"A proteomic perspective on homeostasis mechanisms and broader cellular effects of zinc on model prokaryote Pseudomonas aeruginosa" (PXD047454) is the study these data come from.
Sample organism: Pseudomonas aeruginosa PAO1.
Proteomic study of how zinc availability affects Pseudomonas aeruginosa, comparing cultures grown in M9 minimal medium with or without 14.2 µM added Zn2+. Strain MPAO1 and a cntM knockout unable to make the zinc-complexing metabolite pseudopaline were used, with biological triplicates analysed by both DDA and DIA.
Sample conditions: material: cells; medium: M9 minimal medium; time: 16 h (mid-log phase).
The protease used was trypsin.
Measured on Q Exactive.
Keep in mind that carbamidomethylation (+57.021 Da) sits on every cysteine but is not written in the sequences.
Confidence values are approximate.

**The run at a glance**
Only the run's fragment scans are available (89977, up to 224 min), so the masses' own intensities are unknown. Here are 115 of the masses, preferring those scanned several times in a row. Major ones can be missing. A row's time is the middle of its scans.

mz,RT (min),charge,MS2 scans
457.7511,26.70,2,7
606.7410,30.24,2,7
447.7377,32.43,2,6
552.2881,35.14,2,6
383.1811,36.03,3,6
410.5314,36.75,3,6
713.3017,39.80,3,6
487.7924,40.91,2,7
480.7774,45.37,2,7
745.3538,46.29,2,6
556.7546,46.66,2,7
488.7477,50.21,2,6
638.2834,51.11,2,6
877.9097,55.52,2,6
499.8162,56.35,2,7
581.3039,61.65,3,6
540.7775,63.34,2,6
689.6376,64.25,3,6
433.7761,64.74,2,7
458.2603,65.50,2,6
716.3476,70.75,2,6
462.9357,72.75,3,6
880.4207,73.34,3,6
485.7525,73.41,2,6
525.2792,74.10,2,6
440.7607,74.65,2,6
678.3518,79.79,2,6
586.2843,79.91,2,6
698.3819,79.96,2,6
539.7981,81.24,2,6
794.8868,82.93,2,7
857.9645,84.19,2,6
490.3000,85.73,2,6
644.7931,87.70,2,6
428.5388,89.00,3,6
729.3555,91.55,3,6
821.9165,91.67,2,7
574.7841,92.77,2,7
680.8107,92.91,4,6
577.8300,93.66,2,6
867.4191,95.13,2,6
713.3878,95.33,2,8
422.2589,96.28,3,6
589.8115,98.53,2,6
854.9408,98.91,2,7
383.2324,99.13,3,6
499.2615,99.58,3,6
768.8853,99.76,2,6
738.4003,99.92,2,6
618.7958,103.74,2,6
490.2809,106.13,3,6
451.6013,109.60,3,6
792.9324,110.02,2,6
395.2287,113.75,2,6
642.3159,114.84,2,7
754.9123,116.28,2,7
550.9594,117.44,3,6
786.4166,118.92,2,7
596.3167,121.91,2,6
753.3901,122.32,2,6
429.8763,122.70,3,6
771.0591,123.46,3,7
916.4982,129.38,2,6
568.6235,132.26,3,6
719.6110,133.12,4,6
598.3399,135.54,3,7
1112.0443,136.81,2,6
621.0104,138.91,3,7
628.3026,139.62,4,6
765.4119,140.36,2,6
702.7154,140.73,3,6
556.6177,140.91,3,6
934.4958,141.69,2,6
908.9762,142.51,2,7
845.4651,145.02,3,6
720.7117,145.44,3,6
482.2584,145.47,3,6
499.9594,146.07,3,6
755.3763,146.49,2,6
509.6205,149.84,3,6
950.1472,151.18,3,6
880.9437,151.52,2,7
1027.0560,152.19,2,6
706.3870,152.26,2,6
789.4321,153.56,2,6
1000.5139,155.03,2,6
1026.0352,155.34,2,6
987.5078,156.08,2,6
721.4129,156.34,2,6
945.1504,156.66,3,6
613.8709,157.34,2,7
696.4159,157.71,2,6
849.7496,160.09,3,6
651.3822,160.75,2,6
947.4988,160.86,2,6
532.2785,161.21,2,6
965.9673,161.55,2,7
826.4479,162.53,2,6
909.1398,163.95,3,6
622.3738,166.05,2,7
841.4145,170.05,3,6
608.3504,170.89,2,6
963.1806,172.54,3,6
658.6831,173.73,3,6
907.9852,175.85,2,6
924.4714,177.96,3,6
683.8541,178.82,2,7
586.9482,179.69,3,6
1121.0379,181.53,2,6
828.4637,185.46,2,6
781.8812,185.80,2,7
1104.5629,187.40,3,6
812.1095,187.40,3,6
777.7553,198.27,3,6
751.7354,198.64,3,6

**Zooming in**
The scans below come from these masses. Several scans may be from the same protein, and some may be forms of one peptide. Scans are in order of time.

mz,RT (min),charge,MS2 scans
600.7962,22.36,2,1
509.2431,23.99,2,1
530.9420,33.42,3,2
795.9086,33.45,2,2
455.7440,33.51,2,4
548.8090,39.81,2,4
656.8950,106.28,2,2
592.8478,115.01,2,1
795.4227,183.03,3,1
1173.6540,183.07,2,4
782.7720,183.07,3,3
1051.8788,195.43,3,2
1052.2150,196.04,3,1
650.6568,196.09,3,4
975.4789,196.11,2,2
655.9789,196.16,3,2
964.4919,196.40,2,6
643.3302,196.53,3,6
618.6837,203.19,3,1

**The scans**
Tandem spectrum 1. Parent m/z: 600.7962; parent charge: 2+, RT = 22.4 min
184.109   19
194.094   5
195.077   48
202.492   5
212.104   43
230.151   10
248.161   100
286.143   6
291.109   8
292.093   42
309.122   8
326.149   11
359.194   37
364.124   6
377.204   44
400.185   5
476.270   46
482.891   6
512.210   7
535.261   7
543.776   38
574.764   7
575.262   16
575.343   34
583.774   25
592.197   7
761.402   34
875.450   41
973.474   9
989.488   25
What it could be:
1. NPNNGEVVETK, 0.99
Source protein: MvaT DNA-binding domain-containing protein (PA2667, Q9I0H1)
Fragment assignments:
184.109   19 "a2"
194.094   5 "b2-H2O"
195.077   48 "b2-NH3"
202.492   5 "unassigned"
212.104   43 "b2"
230.151   10 "y2-H2O"
248.161   100 "y2"
286.143   6 "int GEV"
291.109   8 "unassigned"
292.093   42 "unassigned"
309.122   8 "b3-NH3"
326.149   11 "b3"
359.194   37 "y3-H2O"
364.124   6 "unassigned"
377.204   44 "y3"
400.185   5 "int NGEV"
476.270   46 "y4"
482.891   6 "unassigned"
512.210   7 "int PNNGE"
535.261   7 "y10-NH3(2+)"
543.776   38 "y10(2+)"
574.764   7 "unassigned"
575.262   16 "unassigned"
575.343   34 "y5"
583.774   25 "unassigned"
592.197   7 "unassigned"
761.402   34 "y7"
875.450   41 "y8"
973.474   9 "unassigned"
989.488   25 "y9"

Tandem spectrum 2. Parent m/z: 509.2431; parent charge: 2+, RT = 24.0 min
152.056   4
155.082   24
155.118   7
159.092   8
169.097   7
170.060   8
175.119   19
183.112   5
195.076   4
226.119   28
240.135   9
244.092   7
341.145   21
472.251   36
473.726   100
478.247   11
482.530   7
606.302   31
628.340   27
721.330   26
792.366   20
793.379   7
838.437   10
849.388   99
What it could be:
1. APGADQATMR, 0.99
Source protein: Luciferase-like monooxygenase (PA2483, Q9I0Z9)
Fragment assignments:
152.056   4 "unassigned"
155.082   24 "int PG"
155.118   7 "unassigned"
159.092   8 "unassigned"
169.097   7 "b2"
170.060   8 "unassigned"
175.119   19 "y1"
183.112   5 "unassigned"
195.076   4 "unassigned"
226.119   28 "b3"
240.135   9 "unassigned"
244.092   7 "int DQ"
341.145   21 "int PGAD"
472.251   36 "unassigned"
473.726   100 "y9(2+)"
478.247   11 "y4"
482.530   7 "unassigned"
606.302   31 "y5"
628.340   27 "unassigned"
721.330   26 "y6"
792.366   20 "y7"
793.379   7 "unassigned"
838.437   10 "unassigned"
849.388   99 "y8"

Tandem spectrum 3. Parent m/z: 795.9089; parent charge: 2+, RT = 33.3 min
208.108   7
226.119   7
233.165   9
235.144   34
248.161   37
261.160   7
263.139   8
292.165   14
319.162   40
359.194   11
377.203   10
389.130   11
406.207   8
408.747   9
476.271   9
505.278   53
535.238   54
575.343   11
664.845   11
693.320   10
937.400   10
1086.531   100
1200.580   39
Compared with scan 1, the neutral mass is about 390.23 Da heavier. The peaks in common include that scan's y2, y3, y4 and y5.
What it could be:
1. VYKNPNNGEVVETK, 0.99
Source protein: MvaT DNA-binding domain-containing protein (PA2667, Q9I0H1)
Fragment assignments:
208.108   7 "unassigned"
226.119   7 "unassigned"
233.165   9 "unassigned"
235.144   34 "a2"
248.161   37 "y2"
261.160   7 "unassigned"
263.139   8 "b2"
292.165   14 "int YK"
319.162   40 "unassigned"
359.194   11 "y3-H2O"
377.203   10 "y3"
389.130   11 "unassigned"
406.207   8 "int YKN"
408.747   9 "unassigned"
476.271   9 "y4"
505.278   53 "b4"
535.238   54 "unassigned"
575.343   11 "y5"
664.845   11 "y12(2+)"
693.320   10 "unassigned"
937.400   10 "unassigned"
1086.531   100 "y10"
1200.580   39 "y11"

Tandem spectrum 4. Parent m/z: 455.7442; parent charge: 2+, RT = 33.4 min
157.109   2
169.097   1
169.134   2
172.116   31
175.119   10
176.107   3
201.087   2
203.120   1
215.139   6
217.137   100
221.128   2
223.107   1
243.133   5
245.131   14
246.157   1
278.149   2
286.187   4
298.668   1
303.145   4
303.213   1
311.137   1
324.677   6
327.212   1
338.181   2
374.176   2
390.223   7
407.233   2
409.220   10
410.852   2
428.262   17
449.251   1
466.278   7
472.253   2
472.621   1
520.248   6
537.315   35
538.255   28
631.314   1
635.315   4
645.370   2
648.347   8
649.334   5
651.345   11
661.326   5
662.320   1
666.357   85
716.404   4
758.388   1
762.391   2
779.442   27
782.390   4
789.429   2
What it could be:
1. MLEAYRK, 0.99
Source protein: Aconitate hydratase B (acnB, Q9I2V5)
Fragment assignments:
157.109   2 "unassigned"
169.097   1 "unassigned"
169.134   2 "unassigned"
172.116   31 "unassigned"
175.119   10 "unassigned"
176.107   3 "unassigned"
201.087   2 "int EA"
203.120   1 "unassigned"
215.139   6 "int LE-CO"
217.137   100 "a2"
221.128   2 "unassigned"
223.107   1 "unassigned"
243.133   5 "int LE"
245.131   14 "b2"
246.157   1 "unassigned"
278.149   2 "unassigned"
286.187   4 "y2-NH3"
298.668   1 "unassigned"
303.145   4 "unassigned"
303.213   1 "y2"
311.137   1 "unassigned"
324.677   6 "y5-H2O(2+)"
327.212   1 "unassigned"
338.181   2 "unassigned"
374.176   2 "b3"
390.223   7 "y6(2+)"
407.233   2 "unassigned"
409.220   10 "unassigned"
410.852   2 "unassigned"
428.262   17 "unassigned"
449.251   1 "y3-NH3"
466.278   7 "y3"
472.253   2 "unassigned"
472.621   1 "unassigned"
520.248   6 "int EAYR"
537.315   35 "y4"
538.255   28 "unassigned"
631.314   1 "unassigned"
635.315   4 "unassigned"
645.370   2 "unassigned"
648.347   8 "y5-H2O"
649.334   5 "y5-NH3"
651.345   11 "unassigned"
661.326   5 "unassigned"
662.320   1 "unassigned"
666.357   85 "y5"
716.404   4 "unassigned"
758.388   1 "unassigned"
762.391   2 "unassigned"
779.442   27 "y6"
782.390   4 "unassigned"
789.429   2 "unassigned"

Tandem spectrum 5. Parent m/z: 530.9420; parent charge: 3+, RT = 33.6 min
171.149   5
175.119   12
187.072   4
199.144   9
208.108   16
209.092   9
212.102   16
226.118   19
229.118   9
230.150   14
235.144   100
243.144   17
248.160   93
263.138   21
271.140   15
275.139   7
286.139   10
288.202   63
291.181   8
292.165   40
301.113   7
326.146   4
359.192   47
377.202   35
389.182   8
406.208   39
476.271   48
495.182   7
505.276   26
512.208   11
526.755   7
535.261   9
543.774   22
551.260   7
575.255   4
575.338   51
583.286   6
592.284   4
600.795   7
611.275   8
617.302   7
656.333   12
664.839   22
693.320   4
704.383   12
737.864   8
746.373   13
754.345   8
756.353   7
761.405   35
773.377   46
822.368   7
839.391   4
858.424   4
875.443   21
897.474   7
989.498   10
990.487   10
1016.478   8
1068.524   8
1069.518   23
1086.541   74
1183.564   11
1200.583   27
The same neutral mass as scan 3, in a different charge state and at about the same time. The peaks in common include that scan's b4, y2, y3, y4, y5, y10, y11 and y12(2+).
What it could be:
1. VYKNPNNGEVVETK, 0.99
Source protein: MvaT DNA-binding domain-containing protein (PA2667, Q9I0H1)
Fragment assignments:
171.149   5 "int VV-CO"
175.119   12 "unassigned"
187.072   4 "int GE"
199.144   9 "int VV"
208.108   16 "unassigned"
209.092   9 "unassigned"
212.102   16 "int NP"
226.118   19 "unassigned"
229.118   9 "int EV"
230.150   14 "y2-H2O"
235.144   100 "a2"
243.144   17 "int KN"
248.160   93 "y2"
263.138   21 "b2"
271.140   15 "unassigned"
275.139   7 "unassigned"
286.139   10 "int GEV"
288.202   63 "unassigned"
291.181   8 "unassigned"
292.165   40 "int YK"
301.113   7 "int NGE"
326.146   4 "int NPN"
359.192   47 "y3-H2O"
377.202   35 "y3"
389.182   8 "unassigned"
406.208   39 "int YKN"
476.271   48 "y4"
495.182   7 "unassigned"
505.276   26 "b4"
512.208   11 "int PNNGE"
526.755   7 "unassigned"
535.261   9 "y10-NH3(2+)"
543.774   22 "y10(2+)"
551.260   7 "unassigned"
575.255   4 "unassigned"
575.338   51 "y5"
583.286   6 "unassigned"
592.284   4 "y11-NH3(2+)"
600.795   7 "y11(2+)"
611.275   8 "int PNNGEV"
617.302   7 "unassigned"
656.333   12 "y12-NH3(2+)"
664.839   22 "y12(2+)"
693.320   4 "unassigned"
704.383   12 "y6"
737.864   8 "y13-NH3(2+)"
746.373   13 "y13(2+)"
754.345   8 "unassigned"
756.353   7 "unassigned"
761.405   35 "y7"
773.377   46 "unassigned"
822.368   7 "unassigned"
839.391   4 "unassigned"
858.424   4 "y8-NH3"
875.443   21 "y8"
897.474   7 "unassigned"
989.498   10 "unassigned"
990.487   10 "unassigned"
1016.478   8 "b9"
1068.524   8 "y10-H2O"
1069.518   23 "y10-NH3"
1086.541   74 "y10"
1183.564   11 "y11-NH3"
1200.583   27 "y11"

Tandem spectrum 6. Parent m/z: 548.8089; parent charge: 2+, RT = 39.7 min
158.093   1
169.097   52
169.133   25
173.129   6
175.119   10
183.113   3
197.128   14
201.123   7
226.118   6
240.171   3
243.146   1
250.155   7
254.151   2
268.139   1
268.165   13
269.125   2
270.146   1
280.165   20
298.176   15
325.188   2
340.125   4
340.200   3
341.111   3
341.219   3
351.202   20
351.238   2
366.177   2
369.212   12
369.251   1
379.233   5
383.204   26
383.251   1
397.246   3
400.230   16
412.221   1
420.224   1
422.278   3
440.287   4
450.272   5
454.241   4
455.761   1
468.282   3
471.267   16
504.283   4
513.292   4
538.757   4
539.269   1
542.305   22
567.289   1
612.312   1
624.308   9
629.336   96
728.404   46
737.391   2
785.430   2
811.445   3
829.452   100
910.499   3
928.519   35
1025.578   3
What it could be:
1. APVTVSAAPQR, 0.99
Source protein: MvaT DNA-binding domain-containing protein (PA2667, Q9I0H1)
Fragment assignments:
158.093   1 "y1-NH3"
169.097   52 "b2"
169.133   25 "int PV-CO"
173.129   6 "int VT-CO"
175.119   10 "y1"
183.113   3 "int VT-H2O"
197.128   14 "int PV"
201.123   7 "int VT"
226.118   6 "int PQ"
240.171   3 "a3"
243.146   1 "unassigned"
250.155   7 "b3-H2O"
254.151   2 "unassigned"
268.139   1 "unassigned"
268.165   13 "b3"
269.125   2 "unassigned"
270.146   1 "unassigned"
280.165   20 "int PVT-H2O"
298.176   15 "int PVT"
325.188   2 "unassigned"
340.125   4 "unassigned"
340.200   3 "unassigned"
341.111   3 "unassigned"
341.219   3 "a4"
351.202   20 "b4-H2O"
351.238   2 "unassigned"
366.177   2 "unassigned"
369.212   12 "b4"
369.251   1 "unassigned"
379.233   5 "unassigned"
383.204   26 "y3-NH3"
383.251   1 "unassigned"
397.246   3 "int PVTV"
400.230   16 "y3"
412.221   1 "unassigned"
420.224   1 "unassigned"
422.278   3 "unassigned"
440.287   4 "a5"
450.272   5 "b5-H2O"
454.241   4 "y4-NH3"
455.761   1 "y9-H2O(2+)"
468.282   3 "b5"
471.267   16 "y4"
504.283   4 "y10-H2O(2+)"
513.292   4 "y10(2+)"
538.757   4 "unassigned"
539.269   1 "unassigned"
542.305   22 "y5"
567.289   1 "unassigned"
612.312   1 "y6-NH3"
624.308   9 "unassigned"
629.336   96 "y6"
728.404   46 "y7"
737.391   2 "unassigned"
785.430   2 "unassigned"
811.445   3 "y8-H2O"
829.452   100 "y8"
910.499   3 "unassigned"
928.519   35 "y9"
1025.578   3 "y10"

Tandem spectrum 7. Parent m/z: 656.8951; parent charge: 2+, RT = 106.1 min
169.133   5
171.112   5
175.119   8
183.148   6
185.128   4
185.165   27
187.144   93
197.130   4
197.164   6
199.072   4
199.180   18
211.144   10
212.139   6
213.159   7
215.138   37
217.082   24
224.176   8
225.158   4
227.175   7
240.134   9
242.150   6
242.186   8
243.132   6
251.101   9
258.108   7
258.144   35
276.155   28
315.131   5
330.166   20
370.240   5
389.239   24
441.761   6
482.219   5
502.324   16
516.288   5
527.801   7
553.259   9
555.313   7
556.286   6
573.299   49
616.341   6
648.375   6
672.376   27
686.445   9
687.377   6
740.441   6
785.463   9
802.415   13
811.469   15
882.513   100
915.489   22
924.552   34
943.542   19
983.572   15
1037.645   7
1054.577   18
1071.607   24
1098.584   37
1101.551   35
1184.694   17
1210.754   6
What it could be:
1. KLQEQLALLEK, 0.99
Source protein: MvaT DNA-binding domain-containing protein (PA2667, Q9I0H1)
Fragment assignments:
169.133   5 "unassigned"
171.112   5 "unassigned"
175.119   8 "unassigned"
183.148   6 "unassigned"
185.128   4 "unassigned"
185.165   27 "unassigned"
187.144   93 "unassigned"
197.130   4 "unassigned"
197.164   6 "unassigned"
199.072   4 "unassigned"
199.180   18 "unassigned"
211.144   10 "unassigned"
212.139   6 "unassigned"
213.159   7 "unassigned"
215.138   37 "unassigned"
217.082   24 "unassigned"
224.176   8 "b2-H2O"
225.158   4 "b2-NH3"
227.175   7 "unassigned"
240.134   9 "unassigned"
242.150   6 "unassigned"
242.186   8 "b2"
243.132   6 "unassigned"
251.101   9 "unassigned"
258.108   7 "unassigned"
258.144   35 "y2-H2O"
276.155   28 "y2"
315.131   5 "unassigned"
330.166   20 "unassigned"
370.240   5 "b3"
389.239   24 "y3"
441.761   6 "unassigned"
482.219   5 "unassigned"
502.324   16 "y4"
516.288   5 "unassigned"
527.801   7 "y9-NH3(2+)"
553.259   9 "unassigned"
555.313   7 "unassigned"
556.286   6 "unassigned"
573.299   49 "unassigned"
616.341   6 "unassigned"
648.375   6 "p-NH3(2+)"
672.376   27 "unassigned"
686.445   9 "y6"
687.377   6 "unassigned"
740.441   6 "b6"
785.463   9 "unassigned"
802.415   13 "unassigned"
811.469   15 "b7"
882.513   100 "unassigned"
915.489   22 "unassigned"
924.552   34 "b8"
943.542   19 "y8"
983.572   15 "unassigned"
1037.645   7 "b9"
1054.577   18 "y9-NH3"
1071.607   24 "y9"
1098.584   37 "unassigned"
1101.551   35 "unassigned"
1184.694   17 "y10"
1210.754   6 "unassigned"
Looks chimeric with: VIGEIDAAGLAER, charge 2, m/z 657.36; its peaks: y1 175.119, b2 213.159, y6 616.341, y7 687.377, y9 915.489, y11 1101.551

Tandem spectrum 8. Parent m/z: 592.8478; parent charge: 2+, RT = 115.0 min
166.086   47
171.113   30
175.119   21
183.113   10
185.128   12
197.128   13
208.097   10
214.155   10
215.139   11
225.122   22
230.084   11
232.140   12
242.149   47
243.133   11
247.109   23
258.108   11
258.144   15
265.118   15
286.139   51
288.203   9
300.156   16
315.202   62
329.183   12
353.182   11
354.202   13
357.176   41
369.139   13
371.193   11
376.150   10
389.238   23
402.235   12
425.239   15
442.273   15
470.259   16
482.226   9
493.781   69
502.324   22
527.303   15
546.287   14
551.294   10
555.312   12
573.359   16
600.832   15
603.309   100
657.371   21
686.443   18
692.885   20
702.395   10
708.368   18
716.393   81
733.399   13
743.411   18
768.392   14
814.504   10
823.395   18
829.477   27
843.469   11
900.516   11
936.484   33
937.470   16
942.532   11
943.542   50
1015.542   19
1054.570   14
Against scan 7, the neutral mass is about 128.09 Da lighter. Recurring here: that scan's y3, y4, y6 and y8. Moved by the same mass: that scan's b3 to 242.149 (b2 here).
What it could be:
1. LQEQLALLEK, 0.99
Source protein: MvaT DNA-binding domain-containing protein (PA2667, Q9I0H1)
Fragment assignments:
166.086   47 "unassigned"
171.113   30 "unassigned"
175.119   21 "unassigned"
183.113   10 "unassigned"
185.128   12 "unassigned"
197.128   13 "unassigned"
208.097   10 "unassigned"
214.155   10 "a2"
215.139   11 "unassigned"
225.122   22 "b2-NH3"
230.084   11 "unassigned"
232.140   12 "unassigned"
242.149   47 "b2"
243.133   11 "unassigned"
247.109   23 "unassigned"
258.108   11 "unassigned"
258.144   15 "y2-H2O"
265.118   15 "unassigned"
286.139   51 "unassigned"
288.203   9 "unassigned"
300.156   16 "unassigned"
315.202   62 "unassigned"
329.183   12 "unassigned"
353.182   11 "b3-H2O"
354.202   13 "unassigned"
357.176   41 "unassigned"
369.139   13 "unassigned"
371.193   11 "b3"
376.150   10 "unassigned"
389.238   23 "y3"
402.235   12 "unassigned"
425.239   15 "unassigned"
442.273   15 "unassigned"
470.259   16 "unassigned"
482.226   9 "b4-NH3"
493.781   69 "unassigned"
502.324   22 "y4"
527.303   15 "y9-H2O(2+)"
546.287   14 "unassigned"
551.294   10 "unassigned"
555.312   12 "unassigned"
573.359   16 "y5"
600.832   15 "unassigned"
603.309   100 "unassigned"
657.371   21 "unassigned"
686.443   18 "y6"
692.885   20 "unassigned"
702.395   10 "unassigned"
708.368   18 "unassigned"
716.393   81 "unassigned"
733.399   13 "unassigned"
743.411   18 "unassigned"
768.392   14 "unassigned"
814.504   10 "y7"
823.395   18 "unassigned"
829.477   27 "unassigned"
843.469   11 "unassigned"
900.516   11 "unassigned"
936.484   33 "unassigned"
937.470   16 "unassigned"
942.532   11 "unassigned"
943.542   50 "y8"
1015.542   19 "unassigned"
1054.570   14 "y9-NH3"

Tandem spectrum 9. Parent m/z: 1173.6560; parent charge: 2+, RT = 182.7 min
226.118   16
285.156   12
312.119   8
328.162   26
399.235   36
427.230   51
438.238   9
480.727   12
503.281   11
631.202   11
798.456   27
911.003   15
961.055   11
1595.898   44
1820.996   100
What it could be:
1. AAQGVVPQPLNAEQTAGLVELLK, 0.60
2. something else, 0.40
Source protein: Aconitate hydratase B (acnB, Q9I2V5), if the peptide is right
Fragment assignments:
226.118   16 "int PQ"
285.156   12 "int QGV"
312.119   8 "unassigned"
328.162   26 "b4"
399.235   36 "a5"
427.230   51 "b5"
438.238   9 "unassigned"
480.727   12 "unassigned"
503.281   11 "unassigned"
631.202   11 "unassigned"
798.456   27 "y15(2+)"
911.003   15 "y17(2+)"
961.055   11 "unassigned"
1595.898   44 "y15"
1820.996   100 "y17"

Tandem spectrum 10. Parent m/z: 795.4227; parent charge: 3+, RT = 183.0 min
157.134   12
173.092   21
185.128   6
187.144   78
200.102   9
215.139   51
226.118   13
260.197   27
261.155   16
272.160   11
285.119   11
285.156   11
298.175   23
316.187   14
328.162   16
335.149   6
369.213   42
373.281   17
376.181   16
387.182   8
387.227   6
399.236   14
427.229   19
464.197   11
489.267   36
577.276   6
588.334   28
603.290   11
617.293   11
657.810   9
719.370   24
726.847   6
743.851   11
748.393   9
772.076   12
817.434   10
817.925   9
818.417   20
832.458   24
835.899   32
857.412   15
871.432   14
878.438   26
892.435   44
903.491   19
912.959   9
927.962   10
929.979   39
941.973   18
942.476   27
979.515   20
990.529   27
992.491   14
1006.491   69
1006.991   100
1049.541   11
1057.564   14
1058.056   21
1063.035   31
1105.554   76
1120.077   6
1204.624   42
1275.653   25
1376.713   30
What it could be:
1. AAQGVVPQPLNAEQTAGLVELLK with a potassium ion in place of a proton (+37.956 Da); the site is not settled, 0.40
2. something else, 0.60
Source protein: Aconitate hydratase B (acnB, Q9I2V5), if the peptide is right
Fragment assignments:
157.134   12 "unassigned"
173.092   21 "unassigned"
185.128   6 "unassigned"
187.144   78 "y3(2+)"
200.102   9 "unassigned"
215.139   51 "unassigned"
226.118   13 "unassigned"
260.197   27 "y2"
261.155   16 "unassigned"
272.160   11 "unassigned"
285.119   11 "unassigned"
285.156   11 "unassigned"
298.175   23 "unassigned"
316.187   14 "unassigned"
328.162   16 "b4"
335.149   6 "unassigned"
369.213   42 "unassigned"
373.281   17 "y3"
376.181   16 "unassigned"
387.182   8 "unassigned"
387.227   6 "unassigned"
399.236   14 "a5"
427.229   19 "b5"
464.197   11 "unassigned"
489.267   36 "unassigned"
577.276   6 "unassigned"
588.334   28 "unassigned"
603.290   11 "unassigned"
617.293   11 "unassigned"
657.810   9 "unassigned"
719.370   24 "unassigned"
726.847   6 "unassigned"
743.851   11 "unassigned"
748.393   9 "unassigned"
772.076   12 "unassigned"
817.434   10 "y15(2+)"
817.925   9 "unassigned"
818.417   20 "unassigned"
832.458   24 "unassigned"
835.899   32 "unassigned"
857.412   15 "unassigned"
871.432   14 "unassigned"
878.438   26 "unassigned"
892.435   44 "unassigned"
903.491   19 "unassigned"
912.959   9 "unassigned"
927.962   10 "unassigned"
929.979   39 "y17(2+)"
941.973   18 "unassigned"
942.476   27 "unassigned"
979.515   20 "y18(2+)"
990.529   27 "unassigned"
992.491   14 "unassigned"
1006.491   69 "unassigned"
1006.991   100 "unassigned"
1049.541   11 "unassigned"
1057.564   14 "y20(2+)"
1058.056   21 "y20(2+) iso1"
1063.035   31 "unassigned"
1105.554   76 "unassigned"
1120.077   6 "unassigned"
1204.624   42 "unassigned"
1275.653   25 "unassigned"
1376.713   30 "unassigned"

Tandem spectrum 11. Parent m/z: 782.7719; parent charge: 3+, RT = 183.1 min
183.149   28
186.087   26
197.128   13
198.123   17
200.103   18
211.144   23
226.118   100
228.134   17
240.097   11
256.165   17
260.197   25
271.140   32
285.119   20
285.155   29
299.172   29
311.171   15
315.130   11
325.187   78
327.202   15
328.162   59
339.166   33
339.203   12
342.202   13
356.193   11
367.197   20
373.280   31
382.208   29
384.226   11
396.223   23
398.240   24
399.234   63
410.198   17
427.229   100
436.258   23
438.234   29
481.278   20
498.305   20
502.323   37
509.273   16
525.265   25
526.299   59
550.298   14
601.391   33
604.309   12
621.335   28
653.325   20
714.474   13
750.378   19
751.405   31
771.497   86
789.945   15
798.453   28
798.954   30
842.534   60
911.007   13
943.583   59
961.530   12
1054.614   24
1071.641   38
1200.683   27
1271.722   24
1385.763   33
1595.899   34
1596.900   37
What it could be:
1. AAQGVVPQPLNAEQTAGLVELLK, 0.99
Source protein: Aconitate hydratase B (acnB, Q9I2V5)
Fragment assignments:
183.149   28 "int PL-CO"
186.087   26 "int QG"
197.128   13 "int VP"
198.123   17 "int PQ-CO"
200.103   18 "int AQ"
211.144   23 "int PL"
226.118   100 "int PQ"
228.134   17 "int LN"
240.097   11 "unassigned"
256.165   17 "int GVV"
260.197   25 "y2"
271.140   32 "b3"
285.119   20 "unassigned"
285.155   29 "int QGV"
299.172   29 "int LNA"
311.171   15 "unassigned"
315.130   11 "int NAE"
325.187   78 "int VPQ"
327.202   15 "unassigned"
328.162   59 "b4"
339.166   33 "unassigned"
339.203   12 "int QPL"
342.202   13 "int LVE"
356.193   11 "int AQGV"
367.197   20 "unassigned"
373.280   31 "y3"
382.208   29 "unassigned"
384.226   11 "int QGVV"
396.223   23 "int PLNA"
398.240   24 "unassigned"
399.234   63 "a5"
410.198   17 "unassigned"
427.229   100 "b5"
436.258   23 "int PQPL"
438.234   29 "unassigned"
481.278   20 "unassigned"
498.305   20 "a6"
502.323   37 "y4"
509.273   16 "b6-NH3"
525.265   25 "int PLNAE"
526.299   59 "b6"
550.298   14 "int PQPLN"
601.391   33 "y5"
604.309   12 "unassigned"
621.335   28 "int PQPLNA"
653.325   20 "int PLNAEQ"
714.474   13 "y6"
750.378   19 "unassigned"
751.405   31 "b8"
771.497   86 "y7"
789.945   15 "y15-NH3(2+)"
798.453   28 "y15(2+)"
798.954   30 "y15(2+) iso1"
842.534   60 "y8"
911.007   13 "y17(2+)"
943.583   59 "y9"
961.530   12 "unassigned"
1054.614   24 "y10-NH3"
1071.641   38 "y10"
1200.683   27 "y11"
1271.722   24 "y12"
1385.763   33 "y13"
1595.899   34 "y15"
1596.900   37 "y15 iso1"

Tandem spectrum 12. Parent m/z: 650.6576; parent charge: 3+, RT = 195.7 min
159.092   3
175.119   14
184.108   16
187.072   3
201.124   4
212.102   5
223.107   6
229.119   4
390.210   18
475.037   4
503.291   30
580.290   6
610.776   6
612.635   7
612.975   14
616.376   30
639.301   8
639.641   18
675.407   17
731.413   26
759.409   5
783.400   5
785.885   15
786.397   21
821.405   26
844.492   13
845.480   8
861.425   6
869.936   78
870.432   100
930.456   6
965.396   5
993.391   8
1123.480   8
What it could be:
1. NPPAGEEEFLLDLITNR and a sodium ion in place of a proton (+21.982 Da), position not fixed by the fragments, 0.90
Source protein: Aconitate hydratase B (acnB, Q9I2V5)
Fragment assignments:
159.092   3 "unassigned"
175.119   14 "y1"
184.108   16 "a2"
187.072   3 "unassigned"
201.124   4 "int LD-CO"
212.102   5 "b2"
223.107   6 "unassigned"
229.119   4 "int LD"
390.210   18 "y3"
475.037   4 "unassigned"
503.291   30 "y4"
580.290   6 "y15(3+)"
610.776   6 "unassigned"
612.635   7 "unassigned"
612.975   14 "unassigned"
616.376   30 "y5"
639.301   8 "unassigned"
639.641   18 "unassigned"
675.407   17 "unassigned"
731.413   26 "y6"
759.409   5 "unassigned"
783.400   5 "unassigned"
785.885   15 "y13(2+)"
786.397   21 "unassigned"
821.405   26 "y14(2+)"
844.492   13 "y7"
845.480   8 "unassigned"
861.425   6 "y15-NH3(2+)"
869.936   78 "y15(2+)"
870.432   100 "y15(2+) iso1"
930.456   6 "unassigned"
965.396   5 "a9"
993.391   8 "b9"
1123.480   8 "unassigned"

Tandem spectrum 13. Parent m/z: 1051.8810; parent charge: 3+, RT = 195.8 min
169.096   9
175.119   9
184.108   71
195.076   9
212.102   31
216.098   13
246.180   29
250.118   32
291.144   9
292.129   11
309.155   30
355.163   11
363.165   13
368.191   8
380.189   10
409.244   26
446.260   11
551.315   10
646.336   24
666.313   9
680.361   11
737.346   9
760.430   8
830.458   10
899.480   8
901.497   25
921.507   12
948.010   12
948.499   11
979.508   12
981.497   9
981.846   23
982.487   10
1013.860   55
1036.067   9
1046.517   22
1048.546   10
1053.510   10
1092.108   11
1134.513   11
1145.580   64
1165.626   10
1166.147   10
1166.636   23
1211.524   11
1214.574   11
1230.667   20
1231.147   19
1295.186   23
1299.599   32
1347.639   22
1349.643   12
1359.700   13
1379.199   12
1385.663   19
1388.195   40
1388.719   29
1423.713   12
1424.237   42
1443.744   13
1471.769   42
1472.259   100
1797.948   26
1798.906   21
What it could be:
1. NPPAGEEEFLLDLITNRVPPGVDEAAYVK, 0.90
Source protein: Aconitate hydratase B (acnB, Q9I2V5)
Fragment assignments:
169.096   9 "unassigned"
175.119   9 "unassigned"
184.108   71 "a2"
195.076   9 "b2-NH3"
212.102   31 "b2"
216.098   13 "unassigned"
246.180   29 "y2"
250.118   32 "unassigned"
291.144   9 "b3-H2O"
292.129   11 "b3-NH3"
309.155   30 "b3"
355.163   11 "int PAGE"
363.165   13 "b4-NH3"
368.191   8 "unassigned"
380.189   10 "b4"
409.244   26 "y3"
446.260   11 "unassigned"
551.315   10 "y5"
646.336   24 "unassigned"
666.313   9 "unassigned"
680.361   11 "y6"
737.346   9 "unassigned"
760.430   8 "unassigned"
830.458   10 "unassigned"
899.480   8 "unassigned"
901.497   25 "unassigned"
921.507   12 "y17(2+)"
948.010   12 "unassigned"
948.499   11 "unassigned"
979.508   12 "unassigned"
981.497   9 "unassigned"
981.846   23 "unassigned"
982.487   10 "unassigned"
1013.860   55 "y28(3+)"
1036.067   9 "unassigned"
1046.517   22 "unassigned"
1048.546   10 "y10"
1053.510   10 "unassigned"
1092.108   11 "y20(2+)"
1134.513   11 "unassigned"
1145.580   64 "y11"
1165.626   10 "y21(2+)"
1166.147   10 "unassigned"
1166.636   23 "unassigned"
1211.524   11 "unassigned"
1214.574   11 "unassigned"
1230.667   20 "unassigned"
1231.147   19 "unassigned"
1295.186   23 "unassigned"
1299.599   32 "unassigned"
1347.639   22 "unassigned"
1349.643   12 "unassigned"
1359.700   13 "unassigned"
1379.199   12 "y25-NH3(2+)"
1385.663   19 "unassigned"
1388.195   40 "unassigned"
1388.719   29 "unassigned"
1423.713   12 "unassigned"
1424.237   42 "unassigned"
1443.744   13 "unassigned"
1471.769   42 "y27(2+)"
1472.259   100 "y27(2+) iso1"
1797.948   26 "unassigned"
1798.906   21 "unassigned"

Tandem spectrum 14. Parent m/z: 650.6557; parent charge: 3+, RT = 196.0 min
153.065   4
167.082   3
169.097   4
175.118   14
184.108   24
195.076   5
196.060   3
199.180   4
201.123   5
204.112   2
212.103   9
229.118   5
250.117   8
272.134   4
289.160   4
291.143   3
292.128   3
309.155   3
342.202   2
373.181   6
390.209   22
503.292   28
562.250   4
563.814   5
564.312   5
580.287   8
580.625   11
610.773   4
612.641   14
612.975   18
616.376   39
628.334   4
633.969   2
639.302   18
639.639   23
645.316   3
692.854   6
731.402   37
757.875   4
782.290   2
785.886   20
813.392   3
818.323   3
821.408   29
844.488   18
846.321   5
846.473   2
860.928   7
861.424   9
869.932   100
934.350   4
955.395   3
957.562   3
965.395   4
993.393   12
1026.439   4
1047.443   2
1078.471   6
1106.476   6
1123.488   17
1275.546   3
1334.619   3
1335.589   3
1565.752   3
The same precursor as scan 12 and at about the same time. A modification may sit on another residue here, which would move the fragments between the two sites. The peaks in common include that scan's y4, y5, y6, y7, y13(2+), y14(2+), y15(2+) and y15(3+).
What it could be:
1. NPPAGEEEFLLDLITNR + a sodium ion in place of a proton (+21.982 Da) (site open), 0.90
Source protein: Aconitate hydratase B (acnB, Q9I2V5)
Fragment assignments:
153.065   4 "unassigned"
167.082   3 "unassigned"
169.097   4 "int PA"
175.118   14 "y1"
184.108   24 "a2"
195.076   5 "b2-NH3"
196.060   3 "unassigned"
199.180   4 "unassigned"
201.123   5 "int LD-CO"
204.112   2 "unassigned"
212.103   9 "b2"
229.118   5 "int LD"
250.117   8 "unassigned"
272.134   4 "y2-NH3"
289.160   4 "y2"
291.143   3 "b3-H2O"
292.128   3 "b3-NH3"
309.155   3 "b3"
342.202   2 "int LLD"
373.181   6 "y3-NH3"
390.209   22 "y3"
503.292   28 "y4"
562.250   4 "unassigned"
563.814   5 "unassigned"
564.312   5 "unassigned"
580.287   8 "y15(3+)"
580.625   11 "y15(3+) iso1"
610.773   4 "unassigned"
612.641   14 "y16(3+)"
612.975   18 "y16(3+) iso1"
616.376   39 "y5"
628.334   4 "y10(2+)"
633.969   2 "unassigned"
639.302   18 "unassigned"
639.639   23 "unassigned"
645.316   3 "unassigned"
692.854   6 "y11(2+)"
731.402   37 "y6"
757.875   4 "unassigned"
782.290   2 "unassigned"
785.886   20 "y13(2+)"
813.392   3 "unassigned"
818.323   3 "a8"
821.408   29 "y14(2+)"
844.488   18 "y7"
846.321   5 "b8"
846.473   2 "unassigned"
860.928   7 "y15-H2O(2+)"
861.424   9 "y15-NH3(2+)"
869.932   100 "y15(2+)"
934.350   4 "unassigned"
955.395   3 "unassigned"
957.562   3 "y8"
965.395   4 "a9"
993.393   12 "b9"
1026.439   4 "unassigned"
1047.443   2 "unassigned"
1078.471   6 "a10"
1106.476   6 "b10"
1123.488   17 "unassigned"
1275.546   3 "unassigned"
1334.619   3 "unassigned"
1335.589   3 "unassigned"
1565.752   3 "unassigned"

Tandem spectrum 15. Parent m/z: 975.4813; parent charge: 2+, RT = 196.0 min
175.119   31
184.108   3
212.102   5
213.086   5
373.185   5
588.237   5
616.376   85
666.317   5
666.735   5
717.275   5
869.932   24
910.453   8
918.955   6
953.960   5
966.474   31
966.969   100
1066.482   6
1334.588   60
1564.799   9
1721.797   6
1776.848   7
What it could be:
1. NPPAGEEEFLLDLITNR with a sodium ion in place of a proton (+21.982 Da); the site is not settled, 0.40
2. something else, 0.60
Source protein: Aconitate hydratase B (acnB, Q9I2V5), if the peptide is right
Fragment assignments:
175.119   31 "y1"
184.108   3 "a2"
212.102   5 "b2"
213.086   5 "unassigned"
373.185   5 "y3-NH3"
588.237   5 "b6"
616.376   85 "y5"
666.317   5 "unassigned"
666.735   5 "unassigned"
717.275   5 "b7"
869.932   24 "y15(2+)"
910.453   8 "unassigned"
918.955   6 "unassigned"
953.960   5 "unassigned"
966.474   31 "p-H2O(2+)"
966.969   100 "p-NH3(2+)"
1066.482   6 "unassigned"
1334.588   60 "b12"
1564.799   9 "unassigned"
1721.797   6 "unassigned"
1776.848   7 "unassigned"

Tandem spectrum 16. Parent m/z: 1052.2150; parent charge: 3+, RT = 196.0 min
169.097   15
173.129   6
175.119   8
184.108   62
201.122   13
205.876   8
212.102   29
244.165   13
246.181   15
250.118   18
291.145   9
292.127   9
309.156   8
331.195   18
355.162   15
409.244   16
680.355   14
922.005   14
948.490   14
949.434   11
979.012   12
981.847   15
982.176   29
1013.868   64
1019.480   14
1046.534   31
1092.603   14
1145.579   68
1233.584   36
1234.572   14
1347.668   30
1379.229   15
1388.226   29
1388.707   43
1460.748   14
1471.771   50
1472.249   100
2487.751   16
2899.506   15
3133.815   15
Relative to scan 13, this peptide measures about 1.00 Da heavier. The peaks in common include that scan's b2, b3, y2, y3, y6 and y11. Moved by the same mass, divided by the ion's charge: that scan's y17(2+) to 922.005, y20(2+) to 1092.603, y27(2+) to 1472.249.
What it could be:
1. NPPAGEEEFLLDLITN(+0.98)RVPPGVDEAAYVK, 0.70
2. NPPAGEEEFLLDLITNRVPPGVDEAAYVK picked at isotope +1, 0.20
Either deamidation, or the instrument picked a heavier isotope.
Source protein: Aconitate hydratase B (acnB, Q9I2V5)
Fragment assignments (first sequence):
169.097   15 "int PA"
173.129   6 "unassigned"
175.119   8 "unassigned"
184.108   62 "a2"
201.122   13 "unassigned"
205.876   8 "unassigned"
212.102   29 "b2"
244.165   13 "unassigned"
246.181   15 "y2"
250.118   18 "unassigned"
291.145   9 "b3-H2O"
292.127   9 "b3-NH3"
309.156   8 "b3"
331.195   18 "unassigned"
355.162   15 "int PAGE"
409.244   16 "y3"
680.355   14 "y6"
922.005   14 "y17(2+)"
948.490   14 "unassigned"
949.434   11 "unassigned"
979.012   12 "unassigned"
981.847   15 "unassigned"
982.176   29 "unassigned"
1013.868   64 "unassigned"
1019.480   14 "unassigned"
1046.534   31 "p-NH3(3+)"
1092.603   14 "y20(2+)"
1145.579   68 "y11"
1233.584   36 "unassigned"
1234.572   14 "unassigned"
1347.668   30 "unassigned"
1379.229   15 "unassigned"
1388.226   29 "y25(2+)"
1388.707   43 "unassigned"
1460.748   14 "unassigned"
1471.771   50 "unassigned"
1472.249   100 "y27(2+)"
2487.751   16 "unassigned"
2899.506   15 "unassigned"
3133.815   15 "unassigned"

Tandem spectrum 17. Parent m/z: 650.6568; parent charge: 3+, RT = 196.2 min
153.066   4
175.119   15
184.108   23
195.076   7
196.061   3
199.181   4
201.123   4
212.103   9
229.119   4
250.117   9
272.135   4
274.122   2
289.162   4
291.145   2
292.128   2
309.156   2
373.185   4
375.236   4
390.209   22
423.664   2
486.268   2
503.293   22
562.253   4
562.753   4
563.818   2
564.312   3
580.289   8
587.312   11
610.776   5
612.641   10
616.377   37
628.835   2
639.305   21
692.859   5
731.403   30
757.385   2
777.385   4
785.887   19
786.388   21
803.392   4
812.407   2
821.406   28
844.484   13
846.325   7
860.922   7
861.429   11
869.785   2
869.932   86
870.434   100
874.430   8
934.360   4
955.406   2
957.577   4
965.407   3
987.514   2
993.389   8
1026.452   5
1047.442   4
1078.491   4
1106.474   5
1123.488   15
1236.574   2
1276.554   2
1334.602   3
The same precursor as scan 12. A modification may sit on another residue here, which would move the fragments between the two sites. Shared peaks include that scan's y4, y5, y6, y7, y13(2+), y14(2+), y15(2+) and y15(3+).
What it could be:
1. NPPAGEEEFLLDLITNR with a sodium ion in place of a proton (+21.982 Da) (unlocalised), 0.90
Source protein: Aconitate hydratase B (acnB, Q9I2V5)
Fragment assignments:
153.066   4 "unassigned"
175.119   15 "y1"
184.108   23 "a2"
195.076   7 "b2-NH3"
196.061   3 "unassigned"
199.181   4 "unassigned"
201.123   4 "int LD-CO"
212.103   9 "b2"
229.119   4 "int LD"
250.117   9 "unassigned"
272.135   4 "y2-NH3"
274.122   2 "unassigned"
289.162   4 "y2"
291.145   2 "b3-H2O"
292.128   2 "b3-NH3"
309.156   2 "b3"
373.185   4 "y3-NH3"
375.236   4 "unassigned"
390.209   22 "y3"
423.664   2 "unassigned"
486.268   2 "y4-NH3"
503.293   22 "y4"
562.253   4 "unassigned"
562.753   4 "unassigned"
563.818   2 "unassigned"
564.312   3 "unassigned"
580.289   8 "y15(3+)"
587.312   11 "unassigned"
610.776   5 "unassigned"
612.641   10 "y16(3+)"
616.377   37 "y5"
628.835   2 "unassigned"
639.305   21 "unassigned"
692.859   5 "y11(2+)"
731.403   30 "y6"
757.385   2 "y12(2+)"
777.385   4 "y13-NH3(2+)"
785.887   19 "y13(2+)"
786.388   21 "y13(2+) iso1"
803.392   4 "unassigned"
812.407   2 "y14-H2O(2+)"
821.406   28 "y14(2+)"
844.484   13 "y7"
846.325   7 "b8"
860.922   7 "y15-H2O(2+)"
861.429   11 "y15-NH3(2+)"
869.785   2 "unassigned"
869.932   86 "y15(2+)"
870.434   100 "y15(2+) iso1"
874.430   8 "unassigned"
934.360   4 "unassigned"
955.406   2 "unassigned"
957.577   4 "y8"
965.407   3 "unassigned"
987.514   2 "unassigned"
993.389   8 "b9"
1026.452   5 "unassigned"
1047.442   4 "unassigned"
1078.491   4 "unassigned"
1106.474   5 "b10"
1123.488   15 "unassigned"
1236.574   2 "unassigned"
1276.554   2 "unassigned"
1334.602   3 "unassigned"

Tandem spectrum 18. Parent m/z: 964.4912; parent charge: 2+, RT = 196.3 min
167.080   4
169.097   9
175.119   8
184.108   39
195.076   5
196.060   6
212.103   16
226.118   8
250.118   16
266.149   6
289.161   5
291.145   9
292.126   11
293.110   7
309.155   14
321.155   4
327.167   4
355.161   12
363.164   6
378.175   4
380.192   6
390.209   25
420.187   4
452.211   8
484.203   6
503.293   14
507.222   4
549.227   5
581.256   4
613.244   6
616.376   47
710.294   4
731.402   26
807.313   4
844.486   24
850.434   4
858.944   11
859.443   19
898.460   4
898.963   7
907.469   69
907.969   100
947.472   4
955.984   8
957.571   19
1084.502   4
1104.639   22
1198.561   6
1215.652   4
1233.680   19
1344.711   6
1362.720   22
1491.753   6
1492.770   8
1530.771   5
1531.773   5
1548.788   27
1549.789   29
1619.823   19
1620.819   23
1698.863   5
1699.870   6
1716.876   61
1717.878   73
Compared with scan 14, this peptide measures about 21.98 Da lighter. Recurring here: that scan's y1, y2, y3, y4, y5, y6, y7 and y8. Shifted by that mass, divided by the ion's charge: scan 14's b10 to 1084.502, y15(2+) to 858.944.
What it could be:
1. NPPAGEEEFLLDLITNR, 0.99
Source protein: Aconitate hydratase B (acnB, Q9I2V5)
Fragment assignments:
167.080   4 "unassigned"
169.097   9 "int PA"
175.119   8 "y1"
184.108   39 "a2"
195.076   5 "b2-NH3"
196.060   6 "unassigned"
212.103   16 "b2"
226.118   8 "int PAG"
250.118   16 "unassigned"
266.149   6 "int PPA"
289.161   5 "y2"
291.145   9 "b3-H2O"
292.126   11 "b3-NH3"
293.110   7 "unassigned"
309.155   14 "b3"
321.155   4 "unassigned"
327.167   4 "unassigned"
355.161   12 "int PAGE"
363.164   6 "b4-NH3"
378.175   4 "unassigned"
380.192   6 "b4"
390.209   25 "y3"
420.187   4 "b5-NH3"
452.211   8 "int PPAGE"
484.203   6 "int PAGEE"
503.293   14 "y4"
507.222   4 "unassigned"
549.227   5 "b6-NH3"
581.256   4 "int PPAGEE"
613.244   6 "int PAGEEE"
616.376   47 "y5"
710.294   4 "unassigned"
731.402   26 "y6"
807.313   4 "b8-NH3"
844.486   24 "y7"
850.434   4 "y15-NH3(2+)"
858.944   11 "y15(2+)"
859.443   19 "y15(2+) iso1"
898.460   4 "y16-H2O(2+)"
898.963   7 "y16-NH3(2+)"
907.469   69 "y16(2+)"
907.969   100 "y16(2+) iso1"
947.472   4 "unassigned"
955.984   8 "p-NH3(2+)"
957.571   19 "y8"
1084.502   4 "b10"
1104.639   22 "y9"
1198.561   6 "unassigned"
1215.652   4 "unassigned"
1233.680   19 "y10"
1344.711   6 "y11-H2O"
1362.720   22 "y11"
1491.753   6 "y12"
1492.770   8 "unassigned"
1530.771   5 "y13-H2O"
1531.773   5 "y13-NH3"
1548.788   27 "y13"
1549.789   29 "y13 iso1"
1619.823   19 "y14"
1620.819   23 "y14 iso1"
1698.863   5 "y15-H2O"
1699.870   6 "y15-H2O iso1"
1716.876   61 "y15"
1717.878   73 "y15 iso1"

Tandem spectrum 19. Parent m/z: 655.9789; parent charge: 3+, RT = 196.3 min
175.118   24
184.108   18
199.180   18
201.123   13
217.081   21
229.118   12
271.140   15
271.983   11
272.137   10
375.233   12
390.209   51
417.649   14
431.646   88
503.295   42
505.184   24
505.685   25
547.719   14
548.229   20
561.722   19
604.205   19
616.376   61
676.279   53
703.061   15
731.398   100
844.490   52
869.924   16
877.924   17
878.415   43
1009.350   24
Against scan 18, this peptide measures about 37.95 Da heavier. Recurring here: that scan's y1, y3, y4, y5, y6 and y7. Moved by the same mass, divided by the ion's charge: scan 18's y15(2+) to 877.924.
What it could be:
1. NPPAGEEEFLLDLITNR, carrying a calcium ion in place of two protons (+37.947 Da) at an undetermined site, 0.90
Source protein: Aconitate hydratase B (acnB, Q9I2V5)
Fragment assignments:
175.118   24 "y1"
184.108   18 "a2"
199.180   18 "unassigned"
201.123   13 "int LD-CO"
217.081   21 "unassigned"
229.118   12 "int LD"
271.140   15 "unassigned"
271.983   11 "unassigned"
272.137   10 "y2-NH3"
375.233   12 "unassigned"
390.209   51 "y3"
417.649   14 "unassigned"
431.646   88 "unassigned"
503.295   42 "y4"
505.184   24 "unassigned"
505.685   25 "unassigned"
547.719   14 "unassigned"
548.229   20 "unassigned"
561.722   19 "unassigned"
604.205   19 "b6"
616.376   61 "y5"
676.279   53 "unassigned"
703.061   15 "unassigned"
731.398   100 "y6"
844.490   52 "y7"
869.924   16 "unassigned"
877.924   17 "y15(2+)"
878.415   43 "unassigned"
1009.350   24 "b9"

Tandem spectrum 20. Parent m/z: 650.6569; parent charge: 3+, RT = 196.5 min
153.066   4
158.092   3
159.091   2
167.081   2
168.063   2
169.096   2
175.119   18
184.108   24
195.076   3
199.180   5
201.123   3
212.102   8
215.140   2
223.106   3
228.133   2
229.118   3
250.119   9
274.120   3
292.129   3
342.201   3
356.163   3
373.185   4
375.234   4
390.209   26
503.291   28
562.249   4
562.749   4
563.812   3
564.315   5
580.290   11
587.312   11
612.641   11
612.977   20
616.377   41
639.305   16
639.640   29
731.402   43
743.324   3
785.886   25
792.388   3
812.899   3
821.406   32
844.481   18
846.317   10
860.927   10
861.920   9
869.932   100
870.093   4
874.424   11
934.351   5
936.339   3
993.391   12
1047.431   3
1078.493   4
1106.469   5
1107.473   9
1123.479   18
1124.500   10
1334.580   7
Same precursor as scan 17 and at about the same time. A modification may sit on another residue here, which would move the fragments between the two sites. Shared peaks include scan 17's y5, y6, y7, y13(2+), y14(2+), y15(2+), y15(3+) and y16(3+).
What it could be:
1. NPPAGEEEFLLDLITNR with a sodium ion in place of a proton (+21.982 Da); the site is not settled, 0.90
Source protein: Aconitate hydratase B (acnB, Q9I2V5)
Fragment assignments:
153.066   4 "unassigned"
158.092   3 "y1-NH3"
159.091   2 "unassigned"
167.081   2 "unassigned"
168.063   2 "unassigned"
169.096   2 "int PA"
175.119   18 "y1"
184.108   24 "a2"
195.076   3 "b2-NH3"
199.180   5 "unassigned"
201.123   3 "int LD-CO"
212.102   8 "b2"
215.140   2 "int IT"
223.106   3 "unassigned"
228.133   2 "unassigned"
229.118   3 "int LD"
250.119   9 "unassigned"
274.120   3 "unassigned"
292.129   3 "b3-NH3"
342.201   3 "int LLD"
356.163   3 "unassigned"
373.185   4 "y3-NH3"
375.234   4 "unassigned"
390.209   26 "y3"
503.291   28 "y4"
562.249   4 "unassigned"
562.749   4 "unassigned"
563.812   3 "unassigned"
564.315   5 "unassigned"
580.290   11 "y15(3+)"
587.312   11 "unassigned"
612.641   11 "y16(3+)"
612.977   20 "y16(3+) iso1"
616.377   41 "y5"
639.305   16 "unassigned"
639.640   29 "unassigned"
731.402   43 "y6"
743.324   3 "unassigned"
785.886   25 "y13(2+)"
792.388   3 "unassigned"
812.899   3 "y14-NH3(2+)"
821.406   32 "y14(2+)"
844.481   18 "y7"
846.317   10 "b8"
860.927   10 "y15-H2O(2+)"
861.920   9 "unassigned"
869.932   100 "y15(2+)"
870.093   4 "unassigned"
874.424   11 "unassigned"
934.351   5 "unassigned"
936.339   3 "unassigned"
993.391   12 "b9"
1047.431   3 "unassigned"
1078.493   4 "unassigned"
1106.469   5 "b10"
1107.473   9 "unassigned"
1123.479   18 "unassigned"
1124.500   10 "unassigned"
1334.580   7 "b12"

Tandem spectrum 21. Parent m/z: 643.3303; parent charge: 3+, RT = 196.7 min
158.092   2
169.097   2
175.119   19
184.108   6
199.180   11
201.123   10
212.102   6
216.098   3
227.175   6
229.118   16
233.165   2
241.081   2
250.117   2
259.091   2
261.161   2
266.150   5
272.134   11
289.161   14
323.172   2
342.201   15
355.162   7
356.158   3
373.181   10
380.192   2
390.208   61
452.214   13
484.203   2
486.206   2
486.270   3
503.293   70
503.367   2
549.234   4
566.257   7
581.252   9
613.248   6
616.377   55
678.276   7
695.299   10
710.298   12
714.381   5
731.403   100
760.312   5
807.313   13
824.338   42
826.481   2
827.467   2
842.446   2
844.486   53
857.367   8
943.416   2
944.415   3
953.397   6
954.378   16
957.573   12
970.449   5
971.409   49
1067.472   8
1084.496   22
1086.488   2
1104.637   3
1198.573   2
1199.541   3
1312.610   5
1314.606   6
Same neutral mass as scan 18, in a different charge state and at about the same time. Recurring here: that scan's y2, y3, y4, y5, y6, y7, y8 and y9.
What it could be:
1. NPPAGEEEFLLDLITNR, 0.99
Source protein: Aconitate hydratase B (acnB, Q9I2V5)
Fragment assignments:
158.092   2 "y1-NH3"
169.097   2 "int PA"
175.119   19 "y1"
184.108   6 "a2"
199.180   11 "int LL-CO"
201.123   10 "int LD-CO"
212.102   6 "b2"
216.098   3 "int TN"
227.175   6 "int LL"
229.118   16 "int LD"
233.165   2 "int FL-CO"
241.081   2 "int EE-H2O"
250.117   2 "unassigned"
259.091   2 "int EE"
261.161   2 "int FL"
266.150   5 "int PPA"
272.134   11 "y2-NH3"
289.161   14 "y2"
323.172   2 "int PPAG"
342.201   15 "int LLD"
355.162   7 "int PAGE"
356.158   3 "unassigned"
373.181   10 "y3-NH3"
380.192   2 "b4"
390.208   61 "y3"
452.214   13 "int PPAGE"
484.203   2 "int PAGEE"
486.206   2 "unassigned"
486.270   3 "y4-NH3"
503.293   70 "y4"
503.367   2 "unassigned"
549.234   4 "b6-NH3"
566.257   7 "b6"
581.252   9 "int PPAGEE"
613.248   6 "int PAGEEE"
616.377   55 "y5"
678.276   7 "b7-NH3"
695.299   10 "b7"
710.298   12 "unassigned"
714.381   5 "y6-NH3"
731.403   100 "y6"
760.312   5 "unassigned"
807.313   13 "b8-NH3"
824.338   42 "b8"
826.481   2 "y7-H2O"
827.467   2 "y7-NH3"
842.446   2 "unassigned"
844.486   53 "y7"
857.367   8 "unassigned"
943.416   2 "a9"
944.415   3 "a9 iso1"
953.397   6 "b9-H2O"
954.378   16 "b9-NH3"
957.573   12 "y8"
970.449   5 "unassigned"
971.409   49 "b9"
1067.472   8 "b10-NH3"
1084.496   22 "b10"
1086.488   2 "unassigned"
1104.637   3 "y9"
1198.573   2 "unassigned"
1199.541   3 "unassigned"
1312.610   5 "b12"
1314.606   6 "unassigned"

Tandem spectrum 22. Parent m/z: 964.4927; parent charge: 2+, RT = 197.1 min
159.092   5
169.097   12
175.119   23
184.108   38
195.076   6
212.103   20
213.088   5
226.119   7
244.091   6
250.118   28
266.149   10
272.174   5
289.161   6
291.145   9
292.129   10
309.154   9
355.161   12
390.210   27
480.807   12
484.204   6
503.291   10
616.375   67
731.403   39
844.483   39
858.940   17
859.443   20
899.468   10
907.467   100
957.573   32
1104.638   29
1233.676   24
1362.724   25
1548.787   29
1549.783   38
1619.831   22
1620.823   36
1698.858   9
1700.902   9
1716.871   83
Same neutral mass as scan 21, at another charge and at about the same time. Shared peaks include that scan's y2, y3, y4, y5, y6, y7, y8 and y9.
What it could be:
1. NPPAGEEEFLLDLITNR, 0.99
Source protein: Aconitate hydratase B (acnB, Q9I2V5)
Fragment assignments:
159.092   5 "unassigned"
169.097   12 "int PA"
175.119   23 "y1"
184.108   38 "a2"
195.076   6 "b2-NH3"
212.103   20 "b2"
213.088   5 "unassigned"
226.119   7 "int PAG"
244.091   6 "unassigned"
250.118   28 "unassigned"
266.149   10 "int PPA"
272.174   5 "unassigned"
289.161   6 "y2"
291.145   9 "b3-H2O"
292.129   10 "b3-NH3"
309.154   9 "b3"
355.161   12 "int PAGE"
390.210   27 "y3"
480.807   12 "unassigned"
484.204   6 "int PAGEE"
503.291   10 "y4"
616.375   67 "y5"
731.403   39 "y6"
844.483   39 "y7"
858.940   17 "y15(2+)"
859.443   20 "y15(2+) iso1"
899.468   10 "unassigned"
907.467   100 "y16(2+)"
957.573   32 "y8"
1104.638   29 "y9"
1233.676   24 "y10"
1362.724   25 "y11"
1548.787   29 "y13"
1549.783   38 "y13 iso1"
1619.831   22 "y14"
1620.823   36 "y14 iso1"
1698.858   9 "y15-H2O"
1700.902   9 "unassigned"
1716.871   83 "y15"

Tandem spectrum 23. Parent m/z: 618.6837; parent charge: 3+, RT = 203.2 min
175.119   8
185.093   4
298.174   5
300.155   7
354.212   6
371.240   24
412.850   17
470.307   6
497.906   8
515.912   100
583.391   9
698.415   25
What it could be:
1. TTLADIPLSMLDLVPVR, 0.90
Source protein: Luciferase-like monooxygenase (PA2483, Q9I0Z9)
Fragment assignments:
175.119   8 "y1"
185.093   4 "b2-H2O"
298.174   5 "b3-H2O"
300.155   7 "int LAD"
354.212   6 "y3-NH3"
371.240   24 "y3"
412.850   17 "unassigned"
470.307   6 "y4"
497.906   8 "unassigned"
515.912   100 "unassigned"
583.391   9 "y5"
698.415   25 "y6"

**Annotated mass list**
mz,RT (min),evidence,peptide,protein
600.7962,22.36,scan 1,NPNNGEVVETK,MvaT DNA-binding domain-containing protein (Q9I0H1)
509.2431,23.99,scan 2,APGADQATMR,Luciferase-like monooxygenase (Q9I0Z9)
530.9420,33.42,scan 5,VYKNPNNGEVVETK,MvaT DNA-binding domain-containing protein (Q9I0H1)
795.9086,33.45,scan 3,VYKNPNNGEVVETK,MvaT DNA-binding domain-containing protein (Q9I0H1)
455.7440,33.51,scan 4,MLEAYRK,acnB
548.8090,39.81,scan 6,APVTVSAAPQR,MvaT DNA-binding domain-containing protein (Q9I0H1)
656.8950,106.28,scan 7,KLQEQLALLEK,MvaT DNA-binding domain-containing protein (Q9I0H1)
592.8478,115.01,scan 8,LQEQLALLEK,MvaT DNA-binding domain-containing protein (Q9I0H1)
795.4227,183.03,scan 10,AAQGVVPQPLNAEQTAGLVELLK with a potassium ion in place of a proton (+37.956 Da); the site is not settled (only a guess),"acnB, if the peptide is right"
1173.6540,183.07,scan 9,AAQGVVPQPLNAEQTAGLVELLK (uncertain),"acnB, if the peptide is right"
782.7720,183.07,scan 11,AAQGVVPQPLNAEQTAGLVELLK,acnB
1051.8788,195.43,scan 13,NPPAGEEEFLLDLITNRVPPGVDEAAYVK,acnB
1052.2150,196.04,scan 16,NPPAGEEEFLLDLITN(+0.98)RVPPGVDEAAYVK (uncertain),acnB
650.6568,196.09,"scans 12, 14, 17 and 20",NPPAGEEEFLLDLITNR with a sodium ion in place of a proton (+21.982 Da); the site is not settled,acnB
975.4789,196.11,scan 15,NPPAGEEEFLLDLITNR with a sodium ion in place of a proton (+21.982 Da); the site is not settled (only a guess),"acnB, if the peptide is right"
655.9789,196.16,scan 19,"NPPAGEEEFLLDLITNR, carrying a calcium ion in place of two protons (+37.947 Da) at an undetermined site",acnB
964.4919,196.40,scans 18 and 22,NPPAGEEEFLLDLITNR,acnB
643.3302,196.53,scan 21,NPPAGEEEFLLDLITNR,acnB
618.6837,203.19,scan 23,TTLADIPLSMLDLVPVR,Luciferase-like monooxygenase (Q9I0Z9)

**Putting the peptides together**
- Scans 1, 3, 5, 6, 7 and 8: 5 peptides of MvaT DNA-binding domain-containing protein (PA2667, Q9I0H1). These scans cover residues 13-23, 62-72 and 79-92 of its 117 residues.
- Scans 2 and 23: 2 peptides of Luciferase-like monooxygenase (PA2483, Q9I0Z9). These scans cover residues 2-18 and 114-123 of its 333 residues.
- Scans 4, 11, 12, 13, 14, 16, 17, 18, 19, 20, 21 and 22: 4 peptides of Aconitate hydratase B (acnB, Q9I2V5). These scans cover residues 1-7 and 13-64 of its 869 residues. Scans 9, 10 and 15 may belong here too.